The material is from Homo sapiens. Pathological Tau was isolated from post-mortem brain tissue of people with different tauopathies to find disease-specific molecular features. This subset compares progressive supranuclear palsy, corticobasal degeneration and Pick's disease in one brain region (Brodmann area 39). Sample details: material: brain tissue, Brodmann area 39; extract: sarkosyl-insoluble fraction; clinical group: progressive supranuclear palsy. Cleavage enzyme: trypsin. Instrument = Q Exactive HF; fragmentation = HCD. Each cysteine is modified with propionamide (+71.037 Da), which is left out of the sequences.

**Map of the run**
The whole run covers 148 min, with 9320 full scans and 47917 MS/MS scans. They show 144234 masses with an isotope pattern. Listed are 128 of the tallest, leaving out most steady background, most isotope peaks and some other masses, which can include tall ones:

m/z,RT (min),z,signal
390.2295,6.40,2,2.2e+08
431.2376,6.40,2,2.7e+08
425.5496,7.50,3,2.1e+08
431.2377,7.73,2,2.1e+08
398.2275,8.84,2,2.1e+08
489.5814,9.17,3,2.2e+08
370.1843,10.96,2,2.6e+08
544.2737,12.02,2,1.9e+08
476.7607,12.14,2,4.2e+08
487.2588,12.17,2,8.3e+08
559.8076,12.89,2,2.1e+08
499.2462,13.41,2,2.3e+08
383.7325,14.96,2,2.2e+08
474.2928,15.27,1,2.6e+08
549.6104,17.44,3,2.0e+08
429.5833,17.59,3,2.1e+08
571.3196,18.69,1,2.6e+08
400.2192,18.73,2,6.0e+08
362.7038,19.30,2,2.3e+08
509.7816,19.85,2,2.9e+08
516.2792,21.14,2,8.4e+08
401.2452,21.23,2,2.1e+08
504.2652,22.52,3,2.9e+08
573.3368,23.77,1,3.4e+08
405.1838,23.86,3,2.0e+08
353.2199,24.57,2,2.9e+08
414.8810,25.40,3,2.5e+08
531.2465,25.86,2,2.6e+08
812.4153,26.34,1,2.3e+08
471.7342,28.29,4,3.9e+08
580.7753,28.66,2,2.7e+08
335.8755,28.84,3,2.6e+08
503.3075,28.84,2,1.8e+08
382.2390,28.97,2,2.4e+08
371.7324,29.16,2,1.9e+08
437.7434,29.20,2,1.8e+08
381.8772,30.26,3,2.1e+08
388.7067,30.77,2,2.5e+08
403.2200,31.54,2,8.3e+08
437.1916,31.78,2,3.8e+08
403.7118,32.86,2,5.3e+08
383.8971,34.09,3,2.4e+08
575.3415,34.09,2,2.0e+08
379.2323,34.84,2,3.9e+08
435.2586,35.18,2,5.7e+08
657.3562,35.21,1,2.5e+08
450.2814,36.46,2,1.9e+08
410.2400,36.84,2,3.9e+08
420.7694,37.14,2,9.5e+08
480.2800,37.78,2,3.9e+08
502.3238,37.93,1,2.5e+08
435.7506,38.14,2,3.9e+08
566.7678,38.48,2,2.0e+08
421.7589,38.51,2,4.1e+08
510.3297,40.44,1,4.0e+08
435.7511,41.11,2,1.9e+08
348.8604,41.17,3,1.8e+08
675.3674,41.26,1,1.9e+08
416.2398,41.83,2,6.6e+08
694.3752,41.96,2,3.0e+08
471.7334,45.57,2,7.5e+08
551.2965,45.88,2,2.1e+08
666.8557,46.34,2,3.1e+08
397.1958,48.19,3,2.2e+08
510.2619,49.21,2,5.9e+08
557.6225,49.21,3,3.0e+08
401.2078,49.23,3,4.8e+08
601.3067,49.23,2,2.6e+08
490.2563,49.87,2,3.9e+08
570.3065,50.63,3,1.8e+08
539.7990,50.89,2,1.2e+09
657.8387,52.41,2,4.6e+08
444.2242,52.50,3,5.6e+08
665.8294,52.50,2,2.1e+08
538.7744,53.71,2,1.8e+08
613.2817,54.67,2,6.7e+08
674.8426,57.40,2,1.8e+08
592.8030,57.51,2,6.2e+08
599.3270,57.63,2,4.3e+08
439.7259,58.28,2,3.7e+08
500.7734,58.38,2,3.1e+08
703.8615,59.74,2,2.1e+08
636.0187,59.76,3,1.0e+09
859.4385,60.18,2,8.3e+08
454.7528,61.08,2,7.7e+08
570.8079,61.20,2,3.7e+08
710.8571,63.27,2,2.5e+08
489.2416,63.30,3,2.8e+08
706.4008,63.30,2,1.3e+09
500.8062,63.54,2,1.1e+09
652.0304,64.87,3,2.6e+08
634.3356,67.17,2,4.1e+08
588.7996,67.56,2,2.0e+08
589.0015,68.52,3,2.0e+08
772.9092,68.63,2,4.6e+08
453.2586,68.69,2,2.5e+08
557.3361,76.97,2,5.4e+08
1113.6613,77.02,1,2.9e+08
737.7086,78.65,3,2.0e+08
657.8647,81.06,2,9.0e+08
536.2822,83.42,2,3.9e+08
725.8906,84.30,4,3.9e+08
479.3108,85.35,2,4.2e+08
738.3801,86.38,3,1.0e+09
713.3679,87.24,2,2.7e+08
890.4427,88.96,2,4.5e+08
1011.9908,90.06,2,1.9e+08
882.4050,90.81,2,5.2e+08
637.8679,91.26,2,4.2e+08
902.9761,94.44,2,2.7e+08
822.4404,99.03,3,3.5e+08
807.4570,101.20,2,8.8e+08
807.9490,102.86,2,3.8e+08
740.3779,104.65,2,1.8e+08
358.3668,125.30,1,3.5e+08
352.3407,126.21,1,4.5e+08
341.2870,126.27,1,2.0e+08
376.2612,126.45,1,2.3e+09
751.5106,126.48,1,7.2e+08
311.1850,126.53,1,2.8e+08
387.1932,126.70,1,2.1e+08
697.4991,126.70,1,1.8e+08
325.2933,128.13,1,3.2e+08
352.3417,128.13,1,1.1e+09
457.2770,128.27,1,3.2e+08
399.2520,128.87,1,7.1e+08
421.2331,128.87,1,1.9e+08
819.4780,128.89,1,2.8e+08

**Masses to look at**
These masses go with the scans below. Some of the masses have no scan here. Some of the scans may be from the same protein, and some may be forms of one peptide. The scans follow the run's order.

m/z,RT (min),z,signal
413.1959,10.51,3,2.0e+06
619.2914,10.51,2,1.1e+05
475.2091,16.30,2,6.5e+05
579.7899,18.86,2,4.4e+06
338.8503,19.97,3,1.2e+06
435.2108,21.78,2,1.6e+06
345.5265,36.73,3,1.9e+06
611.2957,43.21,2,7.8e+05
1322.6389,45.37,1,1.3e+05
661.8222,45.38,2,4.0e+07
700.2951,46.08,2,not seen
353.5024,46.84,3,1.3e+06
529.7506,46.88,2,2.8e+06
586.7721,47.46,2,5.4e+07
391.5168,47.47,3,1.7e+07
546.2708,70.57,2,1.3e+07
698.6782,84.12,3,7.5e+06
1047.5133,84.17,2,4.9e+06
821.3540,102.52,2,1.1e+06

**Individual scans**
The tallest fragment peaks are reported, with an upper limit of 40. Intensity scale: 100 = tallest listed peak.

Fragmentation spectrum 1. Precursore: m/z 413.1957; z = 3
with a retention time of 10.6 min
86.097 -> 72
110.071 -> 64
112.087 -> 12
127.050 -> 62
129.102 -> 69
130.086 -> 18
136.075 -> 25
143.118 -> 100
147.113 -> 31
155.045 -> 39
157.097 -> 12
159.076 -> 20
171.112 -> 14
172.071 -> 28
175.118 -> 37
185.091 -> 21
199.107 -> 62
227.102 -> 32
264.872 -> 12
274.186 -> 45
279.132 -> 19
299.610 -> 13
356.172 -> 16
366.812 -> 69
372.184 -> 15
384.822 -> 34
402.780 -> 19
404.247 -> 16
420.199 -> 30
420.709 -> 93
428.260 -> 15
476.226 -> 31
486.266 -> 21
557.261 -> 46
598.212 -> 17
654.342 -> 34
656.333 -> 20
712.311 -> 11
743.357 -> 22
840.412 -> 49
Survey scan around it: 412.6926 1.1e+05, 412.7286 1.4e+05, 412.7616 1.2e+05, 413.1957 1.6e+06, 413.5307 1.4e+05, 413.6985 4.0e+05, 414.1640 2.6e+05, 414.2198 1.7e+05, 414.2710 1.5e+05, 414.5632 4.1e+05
Peak identities: [(175.118, "y1"), (420.199, "y3"), (557.261, "y4"), (279.132, "y4 2+"), (656.333, "y5"), (743.357, "y6"), (372.184, "y6 2+"), (840.412, "y7"), (420.709, "y7 2+"), (356.172, "y9 3+"), (172.071, "b2"), (476.226, "y8-H2O 2+"), (155.045, "b2-NH3"), (110.071, "immonium H"), (112.087, "immonium R-NH3")]
Candidate sequences:
1. GNPEPSVHCAR: secure, 99%
Protein: Intercellular adhesion molecule 5 (ICAM5, Q9UMF0)

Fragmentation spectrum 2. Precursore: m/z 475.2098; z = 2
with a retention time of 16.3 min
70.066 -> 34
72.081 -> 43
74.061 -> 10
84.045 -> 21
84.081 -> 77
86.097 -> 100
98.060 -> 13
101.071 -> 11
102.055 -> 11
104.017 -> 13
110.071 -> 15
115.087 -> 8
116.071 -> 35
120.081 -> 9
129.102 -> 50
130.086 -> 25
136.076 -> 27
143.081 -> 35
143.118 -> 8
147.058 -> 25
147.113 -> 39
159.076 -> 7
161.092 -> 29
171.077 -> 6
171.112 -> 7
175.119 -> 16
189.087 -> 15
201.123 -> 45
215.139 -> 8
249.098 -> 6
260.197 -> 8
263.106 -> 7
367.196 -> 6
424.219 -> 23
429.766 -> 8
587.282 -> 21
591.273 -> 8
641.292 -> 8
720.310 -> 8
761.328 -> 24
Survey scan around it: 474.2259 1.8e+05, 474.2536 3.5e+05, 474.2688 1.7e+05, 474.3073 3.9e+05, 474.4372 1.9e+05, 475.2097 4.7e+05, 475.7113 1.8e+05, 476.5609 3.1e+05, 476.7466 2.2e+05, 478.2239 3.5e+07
Peak identities: [(147.113, "y1"), (367.196, "y3"), (424.219, "y4"), (587.282, "y5"), (761.328, "y6"), (189.087, "b2"), (129.102, "y1-H2O"), (130.086, "y1-NH3"), (171.077, "b2-H2O"), (161.092, "a2"), (74.061, "immonium T"), (84.081, "immonium K-NH3"), (136.076, "immonium Y")]
Candidate sequences:
1. STCYGGYK: secure, 99%
Protein: Fibrillin-1 (FBN1, P35555)

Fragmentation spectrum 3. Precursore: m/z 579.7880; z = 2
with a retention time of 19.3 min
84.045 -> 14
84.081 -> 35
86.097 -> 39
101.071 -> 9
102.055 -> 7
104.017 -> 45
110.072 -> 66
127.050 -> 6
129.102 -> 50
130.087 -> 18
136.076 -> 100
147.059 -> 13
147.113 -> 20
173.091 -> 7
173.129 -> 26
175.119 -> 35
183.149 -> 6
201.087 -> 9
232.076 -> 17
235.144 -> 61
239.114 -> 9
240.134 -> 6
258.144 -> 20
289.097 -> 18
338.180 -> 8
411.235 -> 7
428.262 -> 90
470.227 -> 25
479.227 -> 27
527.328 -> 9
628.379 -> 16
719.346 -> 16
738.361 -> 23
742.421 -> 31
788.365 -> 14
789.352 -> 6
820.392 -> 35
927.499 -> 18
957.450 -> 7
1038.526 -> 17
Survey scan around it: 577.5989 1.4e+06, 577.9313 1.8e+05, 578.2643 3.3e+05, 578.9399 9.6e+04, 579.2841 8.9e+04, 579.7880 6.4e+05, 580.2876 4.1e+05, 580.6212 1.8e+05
Peak identities: [(175.119, "y1"), (428.262, "y4"), (527.328, "y5"), (628.379, "y6"), (742.421, "y7"), (927.499, "y9"), (232.076, "b2"), (289.097, "b3"), (411.235, "y4-NH3"), (147.059, "a1"), (84.045, "immonium Q-NH3"), (101.071, "immonium Q")]
Candidate sequences:
1. CGGQNTVPGVR: secure, 99%
Protein: Hyaluronan and proteoglycan link protein 1 (HAPLN1, P10915)

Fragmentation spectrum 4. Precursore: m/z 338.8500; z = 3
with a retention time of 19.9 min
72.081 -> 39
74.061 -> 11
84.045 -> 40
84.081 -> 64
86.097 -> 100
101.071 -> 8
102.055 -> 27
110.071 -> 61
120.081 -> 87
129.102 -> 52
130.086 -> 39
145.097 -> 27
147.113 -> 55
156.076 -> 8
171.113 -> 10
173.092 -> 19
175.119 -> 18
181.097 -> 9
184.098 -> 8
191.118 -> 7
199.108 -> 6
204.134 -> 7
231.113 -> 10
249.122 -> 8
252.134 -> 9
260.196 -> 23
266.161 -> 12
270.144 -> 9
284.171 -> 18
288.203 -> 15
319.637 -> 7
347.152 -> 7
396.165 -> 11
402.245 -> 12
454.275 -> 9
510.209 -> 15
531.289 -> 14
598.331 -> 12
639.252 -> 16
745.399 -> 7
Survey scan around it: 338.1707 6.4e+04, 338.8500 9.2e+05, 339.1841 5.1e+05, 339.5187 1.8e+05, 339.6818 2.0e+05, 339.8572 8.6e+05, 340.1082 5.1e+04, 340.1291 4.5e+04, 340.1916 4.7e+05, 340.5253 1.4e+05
Peak identities: [(147.113, "y1"), (74.061, "y1 2+"), (284.171, "y2"), (454.275, "y4"), (598.331, "y6"), (745.399, "y7"), (199.108, "b2"), (270.144, "b3"), (129.102, "y1-H2O"), (130.086, "y1-NH3"), (266.161, "y2-H2O"), (181.097, "b2-H2O"), (252.134, "b3-H2O"), (171.113, "a2"), (145.097, "int(TA-CO)"), (173.092, "int(TA)"), (84.081, "immonium K-NH3"), (86.097, "immonium L/I"), (110.071, "immonium H"), (120.081, "immonium F")]
Candidate sequences:
1. PTAFGSGIHK: secure, 99%
Protein: Hyaluronan and proteoglycan link protein 1 (HAPLN1, P10915)

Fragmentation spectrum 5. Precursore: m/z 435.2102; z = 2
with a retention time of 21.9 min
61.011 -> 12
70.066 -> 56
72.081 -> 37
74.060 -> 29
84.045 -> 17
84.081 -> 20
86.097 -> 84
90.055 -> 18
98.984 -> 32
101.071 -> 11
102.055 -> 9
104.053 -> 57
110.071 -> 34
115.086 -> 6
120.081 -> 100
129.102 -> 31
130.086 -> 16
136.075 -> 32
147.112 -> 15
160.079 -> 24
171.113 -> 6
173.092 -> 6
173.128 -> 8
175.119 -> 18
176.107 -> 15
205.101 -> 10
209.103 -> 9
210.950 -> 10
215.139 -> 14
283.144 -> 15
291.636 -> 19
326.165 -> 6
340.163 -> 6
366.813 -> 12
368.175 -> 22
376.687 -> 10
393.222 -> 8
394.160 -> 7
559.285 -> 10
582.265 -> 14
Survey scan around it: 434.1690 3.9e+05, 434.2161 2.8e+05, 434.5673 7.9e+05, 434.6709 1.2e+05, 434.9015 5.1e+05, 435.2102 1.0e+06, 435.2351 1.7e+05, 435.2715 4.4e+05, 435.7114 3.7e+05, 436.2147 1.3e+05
Peak identities: [(90.055, "y1"), (559.285, "y5"), (582.265, "b4"), (291.636, "b4 2+"), (340.163, "b5 2+"), (173.092, "y2-H2O"), (283.144, "a2"), (70.066, "immonium P"), (74.060, "immonium T"), (120.081, "immonium F"), (136.075, "immonium Y")]
Candidate sequences:
1. FYRDPTA: favoured, 65%
Protein: Hyaluronan and proteoglycan link protein 1 (HAPLN1, P10915), if the peptide is right

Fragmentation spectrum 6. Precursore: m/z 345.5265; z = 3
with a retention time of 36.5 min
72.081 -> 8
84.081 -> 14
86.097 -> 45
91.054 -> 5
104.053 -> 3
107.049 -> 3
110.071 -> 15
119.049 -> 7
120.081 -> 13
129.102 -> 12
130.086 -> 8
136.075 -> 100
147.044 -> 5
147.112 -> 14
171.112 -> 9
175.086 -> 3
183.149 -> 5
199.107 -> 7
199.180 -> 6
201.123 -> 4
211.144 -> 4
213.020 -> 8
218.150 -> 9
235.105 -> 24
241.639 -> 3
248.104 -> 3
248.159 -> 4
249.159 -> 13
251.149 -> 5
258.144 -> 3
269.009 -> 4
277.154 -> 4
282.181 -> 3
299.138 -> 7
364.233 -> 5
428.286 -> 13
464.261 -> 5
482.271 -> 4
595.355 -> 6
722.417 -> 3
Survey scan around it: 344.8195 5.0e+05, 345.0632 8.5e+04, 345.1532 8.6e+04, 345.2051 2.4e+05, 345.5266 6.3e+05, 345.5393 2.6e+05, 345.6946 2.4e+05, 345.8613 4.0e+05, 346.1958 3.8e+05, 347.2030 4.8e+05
Peak identities: [(147.112, "y1"), (248.159, "y2"), (482.271, "y4"), (241.639, "y4 2+"), (595.355, "y5"), (129.102, "y1-H2O"), (130.086, "y1-NH3"), (464.261, "y4-H2O"), (299.138, "a2"), (171.112, "int(PT-CO)"), (199.107, "int(PT)"), (249.159, "int(YL-CO)"), (251.149, "int(IH)"), (277.154, "int(YL)"), (364.233, "int(LIH)"), (84.081, "immonium K-NH3"), (86.097, "immonium L/I"), (110.071, "immonium H"), (136.075, "immonium Y")]
Candidate sequences:
1. YYLIHPTK: favoured, 75%
Protein: Hyaluronan and proteoglycan link protein 1 (HAPLN1, P10915), if the peptide is right

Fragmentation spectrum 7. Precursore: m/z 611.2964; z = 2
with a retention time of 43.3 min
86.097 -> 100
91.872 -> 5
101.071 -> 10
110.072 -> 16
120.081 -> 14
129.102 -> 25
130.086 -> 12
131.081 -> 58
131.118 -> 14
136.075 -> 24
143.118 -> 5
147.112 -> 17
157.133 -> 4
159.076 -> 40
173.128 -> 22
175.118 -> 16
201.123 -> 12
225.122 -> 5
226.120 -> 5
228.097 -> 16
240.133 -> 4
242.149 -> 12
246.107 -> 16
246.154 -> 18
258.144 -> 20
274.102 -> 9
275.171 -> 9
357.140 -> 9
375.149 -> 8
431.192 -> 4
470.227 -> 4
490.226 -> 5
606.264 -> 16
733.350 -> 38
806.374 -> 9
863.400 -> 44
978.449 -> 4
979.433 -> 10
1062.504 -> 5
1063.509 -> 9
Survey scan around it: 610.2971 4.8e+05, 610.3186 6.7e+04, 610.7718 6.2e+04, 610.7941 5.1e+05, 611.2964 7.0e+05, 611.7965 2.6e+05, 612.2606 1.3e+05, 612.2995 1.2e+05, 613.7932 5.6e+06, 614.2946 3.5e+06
Peak identities: [(175.118, "y1"), (246.154, "y2"), (606.264, "y5"), (806.374, "y7"), (863.400, "y8"), (1063.509, "y10"), (159.076, "b2"), (246.107, "b3"), (228.097, "b3-H2O"), (131.081, "a2"), (173.128, "int(SI-CO)"), (201.123, "int(SI)"), (240.133, "int(SIG-H2O)"), (258.144, "int(SIG)"), (86.097, "immonium L/I")]
Candidate sequences:
1. SASIGSLCADAR: secure, 99%
Protein: Myelin proteolipid protein (PLP1, P60201)

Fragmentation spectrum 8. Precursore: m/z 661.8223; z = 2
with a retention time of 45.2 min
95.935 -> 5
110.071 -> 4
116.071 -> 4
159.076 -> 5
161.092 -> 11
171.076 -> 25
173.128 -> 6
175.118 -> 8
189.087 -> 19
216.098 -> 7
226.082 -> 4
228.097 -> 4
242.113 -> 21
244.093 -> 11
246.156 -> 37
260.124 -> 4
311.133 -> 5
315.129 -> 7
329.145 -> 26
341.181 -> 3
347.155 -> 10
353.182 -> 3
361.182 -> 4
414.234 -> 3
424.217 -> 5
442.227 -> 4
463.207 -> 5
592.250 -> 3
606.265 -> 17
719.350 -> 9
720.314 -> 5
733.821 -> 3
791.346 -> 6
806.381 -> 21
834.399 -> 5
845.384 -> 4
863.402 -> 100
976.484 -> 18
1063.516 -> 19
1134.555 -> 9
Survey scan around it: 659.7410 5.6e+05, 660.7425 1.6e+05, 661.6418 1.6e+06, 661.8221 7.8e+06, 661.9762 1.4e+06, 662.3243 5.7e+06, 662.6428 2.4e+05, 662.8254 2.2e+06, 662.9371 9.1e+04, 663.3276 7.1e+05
Relative to scan 7, the neutral mass is about 101.05 Da heavier. Recurring here: that scan's y1, y2, y5, y7, y8 and y10. Moved by the same mass: scan 7's b2 to 260.124 (b3 here), b3 to 347.155 (b4 here).
Peak identities: [(175.118, "y1"), (246.156, "y2"), (361.182, "y3"), (606.265, "y5"), (719.350, "y6"), (806.381, "y7"), (863.402, "y8"), (976.484, "y9"), (1063.516, "y10"), (1134.555, "y11"), (189.087, "b2"), (260.124, "b3"), (347.155, "b4"), (845.384, "y8-H2O"), (171.076, "b2-H2O"), (242.113, "b3-H2O"), (329.145, "b4-H2O"), (442.227, "b5-H2O"), (161.092, "a2"), (159.076, "int(SA)")]
Candidate sequences:
1. TSASIGSLCADAR: secure, 99%
Protein: Myelin proteolipid protein (PLP1, P60201)

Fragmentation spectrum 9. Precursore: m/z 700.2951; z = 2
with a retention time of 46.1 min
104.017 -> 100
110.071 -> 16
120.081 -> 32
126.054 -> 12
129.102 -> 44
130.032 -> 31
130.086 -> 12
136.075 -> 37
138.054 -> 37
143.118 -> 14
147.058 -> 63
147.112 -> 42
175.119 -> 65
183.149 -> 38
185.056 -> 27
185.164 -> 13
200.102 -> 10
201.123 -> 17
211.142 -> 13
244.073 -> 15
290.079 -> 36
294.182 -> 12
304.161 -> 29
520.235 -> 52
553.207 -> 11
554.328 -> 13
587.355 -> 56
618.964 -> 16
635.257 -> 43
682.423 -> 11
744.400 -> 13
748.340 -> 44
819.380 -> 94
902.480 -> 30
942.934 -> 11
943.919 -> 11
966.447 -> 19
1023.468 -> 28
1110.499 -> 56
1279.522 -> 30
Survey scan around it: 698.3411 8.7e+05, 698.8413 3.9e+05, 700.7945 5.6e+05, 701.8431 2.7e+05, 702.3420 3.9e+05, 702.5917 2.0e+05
Peak identities: [(175.119, "y1"), (304.161, "y2"), (520.235, "y4"), (635.257, "y5"), (748.340, "y6"), (819.380, "y7"), (966.447, "y8"), (1023.468, "y9"), (1110.499, "y10"), (290.079, "b2"), (147.058, "a1"), (120.081, "immonium F")]
Candidate sequences:
1. CDSGFALDSEER: secure, 99%
Protein: Fibrillin-1 (FBN1, P35555)

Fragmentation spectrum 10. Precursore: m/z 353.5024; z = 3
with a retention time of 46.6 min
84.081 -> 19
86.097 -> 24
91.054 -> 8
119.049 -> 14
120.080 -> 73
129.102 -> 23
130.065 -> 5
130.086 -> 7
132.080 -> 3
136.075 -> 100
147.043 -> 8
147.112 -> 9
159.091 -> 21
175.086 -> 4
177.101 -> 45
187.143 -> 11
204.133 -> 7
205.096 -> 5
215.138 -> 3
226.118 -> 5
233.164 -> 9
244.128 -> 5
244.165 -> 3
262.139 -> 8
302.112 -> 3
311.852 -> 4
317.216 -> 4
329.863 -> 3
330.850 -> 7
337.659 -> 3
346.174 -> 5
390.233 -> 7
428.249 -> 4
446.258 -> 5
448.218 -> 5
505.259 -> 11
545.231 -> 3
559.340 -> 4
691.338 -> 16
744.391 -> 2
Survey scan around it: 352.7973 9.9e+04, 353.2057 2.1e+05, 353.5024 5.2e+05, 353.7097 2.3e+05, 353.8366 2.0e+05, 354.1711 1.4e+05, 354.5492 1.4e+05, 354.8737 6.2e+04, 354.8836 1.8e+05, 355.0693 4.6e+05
Peak identities: [(147.112, "y1"), (262.139, "y2"), (390.233, "y3"), (505.259, "y4"), (691.338, "y5"), (346.174, "y5 2+"), (448.218, "y7 2+"), (129.102, "y1-H2O"), (130.086, "y1-NH3"), (244.128, "y2-H2O"), (337.659, "y5-NH3 2+"), (177.101, "int(GF-CO)"), (205.096, "int(GF)"), (302.112, "int(WD)"), (545.231, "int(WDKD)"), (84.081, "immonium K-NH3"), (120.080, "immonium F"), (136.075, "immonium Y"), (159.091, "immonium W")]
Candidate sequences:
1. YGFWDKDK: secure, 99%
Protein: Hyaluronan and proteoglycan link protein 1 (HAPLN1, P10915)

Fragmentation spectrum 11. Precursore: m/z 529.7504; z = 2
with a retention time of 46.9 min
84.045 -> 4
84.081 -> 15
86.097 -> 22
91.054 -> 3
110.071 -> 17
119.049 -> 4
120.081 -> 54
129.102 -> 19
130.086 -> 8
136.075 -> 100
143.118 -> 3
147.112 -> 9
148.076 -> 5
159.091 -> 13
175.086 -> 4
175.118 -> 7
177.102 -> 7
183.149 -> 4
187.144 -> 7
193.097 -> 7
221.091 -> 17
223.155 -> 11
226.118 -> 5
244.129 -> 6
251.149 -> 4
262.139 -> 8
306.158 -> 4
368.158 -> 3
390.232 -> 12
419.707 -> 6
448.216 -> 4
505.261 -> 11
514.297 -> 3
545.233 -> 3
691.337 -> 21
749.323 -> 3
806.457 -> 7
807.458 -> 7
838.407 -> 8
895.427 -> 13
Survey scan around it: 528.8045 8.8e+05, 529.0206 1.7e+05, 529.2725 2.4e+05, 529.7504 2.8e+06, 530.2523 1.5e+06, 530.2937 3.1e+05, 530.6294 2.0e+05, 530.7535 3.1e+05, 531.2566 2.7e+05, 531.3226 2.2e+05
Same neutral mass as scan 10, at another charge and at about the same time. Recurring here: that scan's y1, y2, y3, y4, y5 and y7 2+.
Peak identities: [(147.112, "y1"), (262.139, "y2"), (390.232, "y3"), (505.261, "y4"), (691.337, "y5"), (838.407, "y6"), (419.707, "y6 2+"), (895.427, "y7"), (448.216, "y7 2+"), (221.091, "b2"), (368.158, "b3"), (129.102, "y1-H2O"), (130.086, "y1-NH3"), (244.129, "y2-H2O"), (193.097, "a2"), (545.233, "int(WDKD)"), (84.081, "immonium K-NH3"), (120.081, "immonium F"), (136.075, "immonium Y"), (159.091, "immonium W")]
Candidate sequences:
1. YGFWDKDK: secure, 99%
Protein: Hyaluronan and proteoglycan link protein 1 (HAPLN1, P10915)

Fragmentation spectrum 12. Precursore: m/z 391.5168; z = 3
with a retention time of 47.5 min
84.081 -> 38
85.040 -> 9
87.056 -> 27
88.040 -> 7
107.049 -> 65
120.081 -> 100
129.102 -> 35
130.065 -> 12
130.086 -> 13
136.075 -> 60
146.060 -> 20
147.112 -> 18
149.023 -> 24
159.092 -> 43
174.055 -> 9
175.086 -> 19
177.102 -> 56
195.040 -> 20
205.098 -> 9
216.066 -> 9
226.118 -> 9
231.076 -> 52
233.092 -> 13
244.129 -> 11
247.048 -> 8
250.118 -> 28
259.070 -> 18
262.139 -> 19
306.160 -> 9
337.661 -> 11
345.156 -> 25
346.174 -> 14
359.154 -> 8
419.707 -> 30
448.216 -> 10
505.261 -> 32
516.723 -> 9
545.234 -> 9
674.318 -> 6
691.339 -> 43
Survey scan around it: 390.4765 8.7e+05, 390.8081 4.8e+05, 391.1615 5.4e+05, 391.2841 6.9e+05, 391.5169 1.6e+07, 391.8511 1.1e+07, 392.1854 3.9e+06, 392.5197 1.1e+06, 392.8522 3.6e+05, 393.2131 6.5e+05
Against scan 11, this peptide measures about 114.04 Da heavier. Recurring here: scan 11's y1, y2, y4, y5, y6 2+ and y7 2+.
Peak identities: [(147.112, "y1"), (262.139, "y2"), (505.261, "y4"), (691.339, "y5"), (346.174, "y5 2+"), (419.707, "y6 2+"), (448.216, "y7 2+"), (129.102, "y1-H2O"), (130.086, "y1-NH3"), (244.129, "y2-H2O"), (674.318, "y5-NH3"), (337.661, "y5-NH3 2+"), (87.056, "a1"), (250.118, "a2"), (177.102, "int(GF-CO)"), (205.098, "int(GF)"), (359.154, "int(DKD)"), (545.234, "int(WDKD)"), (84.081, "immonium K-NH3"), (88.040, "immonium D"), (120.081, "immonium F"), (136.075, "immonium Y"), (159.092, "immonium W")]
Candidate sequences:
1. NYGFWDKDK: secure, 99%
Protein: Hyaluronan and proteoglycan link protein 1 (HAPLN1, P10915)

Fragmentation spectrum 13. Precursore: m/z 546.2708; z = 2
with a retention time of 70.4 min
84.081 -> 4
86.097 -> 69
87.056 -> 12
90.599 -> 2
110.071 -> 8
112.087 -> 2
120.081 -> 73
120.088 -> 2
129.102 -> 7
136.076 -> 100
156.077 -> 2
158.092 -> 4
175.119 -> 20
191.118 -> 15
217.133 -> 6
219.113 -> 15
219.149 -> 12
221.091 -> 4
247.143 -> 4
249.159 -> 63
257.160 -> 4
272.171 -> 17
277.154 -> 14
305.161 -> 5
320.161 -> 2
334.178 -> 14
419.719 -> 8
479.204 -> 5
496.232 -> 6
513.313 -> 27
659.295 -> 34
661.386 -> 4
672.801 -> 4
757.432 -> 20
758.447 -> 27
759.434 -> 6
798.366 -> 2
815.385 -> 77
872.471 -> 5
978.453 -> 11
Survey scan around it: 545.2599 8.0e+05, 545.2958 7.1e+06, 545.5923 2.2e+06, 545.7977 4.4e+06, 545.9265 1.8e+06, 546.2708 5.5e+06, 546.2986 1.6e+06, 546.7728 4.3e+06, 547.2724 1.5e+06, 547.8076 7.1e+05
Peak identities: [(175.119, "y1"), (496.232, "y3"), (659.295, "y4"), (815.385, "y6"), (978.453, "y7"), (277.154, "b2"), (334.178, "b3"), (158.092, "y1-NH3"), (305.161, "y2-NH3"), (479.204, "y3-NH3"), (798.366, "y6-NH3"), (249.159, "a2"), (221.091, "int(YG)"), (320.161, "int(YGV)"), (86.097, "immonium L/I"), (112.087, "immonium R-NH3"), (120.081, "immonium F"), (136.076, "immonium Y")]
Candidate sequences:
1. LYGVYCFR: secure, 99%
Protein: Hyaluronan and proteoglycan link protein 1 (HAPLN1, P10915)

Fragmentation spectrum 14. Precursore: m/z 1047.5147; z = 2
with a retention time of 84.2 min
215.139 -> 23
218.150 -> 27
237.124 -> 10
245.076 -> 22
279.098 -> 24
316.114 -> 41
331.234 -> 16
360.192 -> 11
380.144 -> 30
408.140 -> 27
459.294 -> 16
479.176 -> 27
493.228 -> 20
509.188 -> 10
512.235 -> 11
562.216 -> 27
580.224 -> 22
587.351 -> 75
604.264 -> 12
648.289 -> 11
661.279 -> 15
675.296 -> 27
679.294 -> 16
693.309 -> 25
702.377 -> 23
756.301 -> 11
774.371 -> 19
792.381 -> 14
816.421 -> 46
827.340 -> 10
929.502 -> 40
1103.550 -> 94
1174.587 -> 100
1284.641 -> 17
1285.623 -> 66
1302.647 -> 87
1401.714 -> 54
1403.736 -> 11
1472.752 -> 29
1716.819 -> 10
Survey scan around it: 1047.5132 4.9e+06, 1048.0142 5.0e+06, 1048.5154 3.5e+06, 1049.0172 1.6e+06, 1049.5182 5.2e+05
Peak identities: [(218.150, "y2"), (331.234, "y3"), (459.294, "y4"), (587.351, "y6"), (702.377, "y7"), (816.421, "y8"), (929.502, "y9"), (1103.550, "y10"), (1174.587, "y11"), (1302.647, "y12"), (1401.714, "y13"), (1472.752, "y14"), (1716.819, "y16"), (215.139, "b2"), (493.228, "b4"), (693.309, "b6"), (792.381, "b7"), (1284.641, "y12-H2O"), (1285.623, "y12-NH3"), (360.192, "b3-H2O"), (604.264, "b5-H2O"), (675.296, "b6-H2O"), (774.371, "b7-H2O"), (245.076, "int(DE)"), (279.098, "int(YD)"), (316.114, "int(DEA)"), (380.144, "int(TYD)"), (408.140, "int(YDE)"), (479.176, "int(YDEA)"), (509.188, "int(TYDE)")]
Candidate sequences:
1. LTYDEAVQACLNDGAQIAK: secure, 99%
Protein: Hyaluronan and proteoglycan link protein 1 (HAPLN1, P10915)

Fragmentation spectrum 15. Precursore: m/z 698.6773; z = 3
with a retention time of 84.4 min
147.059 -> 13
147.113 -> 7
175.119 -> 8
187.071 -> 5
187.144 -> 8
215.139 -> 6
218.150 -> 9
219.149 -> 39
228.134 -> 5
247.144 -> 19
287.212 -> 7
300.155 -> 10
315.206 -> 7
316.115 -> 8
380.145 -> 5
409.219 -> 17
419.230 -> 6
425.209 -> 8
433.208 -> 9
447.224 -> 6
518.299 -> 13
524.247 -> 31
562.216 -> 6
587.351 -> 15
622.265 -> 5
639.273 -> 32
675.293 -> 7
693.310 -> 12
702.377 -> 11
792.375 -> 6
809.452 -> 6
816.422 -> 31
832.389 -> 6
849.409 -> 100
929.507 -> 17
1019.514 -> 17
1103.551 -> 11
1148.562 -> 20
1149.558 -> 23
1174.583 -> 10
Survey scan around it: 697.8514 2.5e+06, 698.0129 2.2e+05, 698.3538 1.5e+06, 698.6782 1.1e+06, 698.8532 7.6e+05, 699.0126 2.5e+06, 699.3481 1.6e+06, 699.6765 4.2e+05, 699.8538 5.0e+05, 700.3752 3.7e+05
The same neutral mass as scan 14, at another charge and at about the same time. The peaks in common include scan 14's b7, y2, y6, y7, y8, y9, y10 and y11.
Peak identities: [(147.113, "y1"), (218.150, "y2"), (587.351, "y6"), (702.377, "y7"), (816.422, "y8"), (929.507, "y9"), (1103.551, "y10"), (1174.583, "y11"), (215.139, "b2"), (622.265, "b5"), (693.310, "b6"), (792.375, "b7"), (675.293, "b6-H2O"), (187.144, "a2"), (300.155, "int(EAV)"), (316.115, "int(DEA)"), (380.145, "int(TYD)")]
Candidate sequences:
1. LTYDEAVQACLNDGAQIAK: secure, 99%
Protein: Hyaluronan and proteoglycan link protein 1 (HAPLN1, P10915)

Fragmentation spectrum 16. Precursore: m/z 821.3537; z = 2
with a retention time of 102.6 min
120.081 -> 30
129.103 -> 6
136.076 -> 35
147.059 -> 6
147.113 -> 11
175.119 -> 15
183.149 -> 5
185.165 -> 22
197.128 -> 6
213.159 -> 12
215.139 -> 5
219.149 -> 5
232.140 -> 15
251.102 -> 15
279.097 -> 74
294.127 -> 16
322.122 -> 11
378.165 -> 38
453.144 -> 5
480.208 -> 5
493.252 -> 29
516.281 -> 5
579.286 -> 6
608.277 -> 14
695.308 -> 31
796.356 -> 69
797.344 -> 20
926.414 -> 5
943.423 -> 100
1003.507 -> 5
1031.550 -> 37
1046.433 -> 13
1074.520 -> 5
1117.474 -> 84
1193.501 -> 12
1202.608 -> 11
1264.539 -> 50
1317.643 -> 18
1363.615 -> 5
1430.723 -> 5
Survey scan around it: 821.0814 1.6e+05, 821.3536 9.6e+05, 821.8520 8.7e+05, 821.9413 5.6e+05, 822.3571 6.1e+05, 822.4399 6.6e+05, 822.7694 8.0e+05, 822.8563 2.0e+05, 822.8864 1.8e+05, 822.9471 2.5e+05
Peak identities: [(175.119, "y1"), (232.140, "y2"), (493.252, "y4"), (608.277, "y5"), (695.308, "y6"), (796.356, "y7"), (943.423, "y8"), (1117.474, "y9"), (1264.539, "y10"), (1363.615, "y11"), (279.097, "b2"), (378.165, "b3"), (251.102, "a2"), (294.127, "int(FC-CO)"), (322.122, "int(FC)"), (120.081, "immonium F"), (136.076, "immonium Y")]
Candidate sequences:
1. YDVFCFTSN[Deamidated]FNGR: probable, 90%
2. YDVFCFTSNFN[Deamidated]GR: outside chance, 10%
Positional isomers that this scan does not fully resolve.
Protein: Hyaluronan and proteoglycan link protein 1 (HAPLN1, P10915)

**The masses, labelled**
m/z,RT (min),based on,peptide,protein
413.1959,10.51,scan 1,GNPEPSVHCAR,ICAM5
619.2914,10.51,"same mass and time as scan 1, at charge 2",GNPEPSVHCAR,ICAM5
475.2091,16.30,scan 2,STCYGGYK,FBN1
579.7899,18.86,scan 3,CGGQNTVPGVR,HAPLN1
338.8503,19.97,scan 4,PTAFGSGIHK,HAPLN1
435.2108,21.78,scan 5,FYRDPTA (uncertain),"HAPLN1, if the peptide is right"
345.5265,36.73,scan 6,YYLIHPTK (uncertain),"HAPLN1, if the peptide is right"
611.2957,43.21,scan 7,SASIGSLCADAR,PLP1
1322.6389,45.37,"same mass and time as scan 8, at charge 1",TSASIGSLCADAR,PLP1
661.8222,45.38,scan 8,TSASIGSLCADAR,PLP1
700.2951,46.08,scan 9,CDSGFALDSEER,FBN1
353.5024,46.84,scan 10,YGFWDKDK,HAPLN1
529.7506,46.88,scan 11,YGFWDKDK,HAPLN1
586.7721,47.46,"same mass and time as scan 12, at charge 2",NYGFWDKDK,HAPLN1
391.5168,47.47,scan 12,NYGFWDKDK,HAPLN1
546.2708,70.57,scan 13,LYGVYCFR,HAPLN1
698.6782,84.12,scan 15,LTYDEAVQACLNDGAQIAK,HAPLN1
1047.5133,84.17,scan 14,LTYDEAVQACLNDGAQIAK,HAPLN1
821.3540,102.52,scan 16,YDVFCFTSN[Deamidated]FNGR (site uncertain),HAPLN1

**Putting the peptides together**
- Scans 2 and 9: 2 peptides of Fibrillin-1 (FBN1, P35555). These scans cover residues 659-666 and 1055-1066 of its 2871 residues.
- Scans 3, 4, 10, 11, 12, 13, 14, 15 and 16: 7 peptides of Hyaluronan and proteoglycan link protein 1 (HAPLN1, P10915). These scans cover residues 67-76, 226-245, 248-260, 270-288 and 344-351 of its 354 residues. Scans 5 and 6 may belong here too.
- Scans 7 and 8: 2 peptides of Myelin proteolipid protein (PLP1, P60201). These scans cover residues 193-205 of its 277 residues.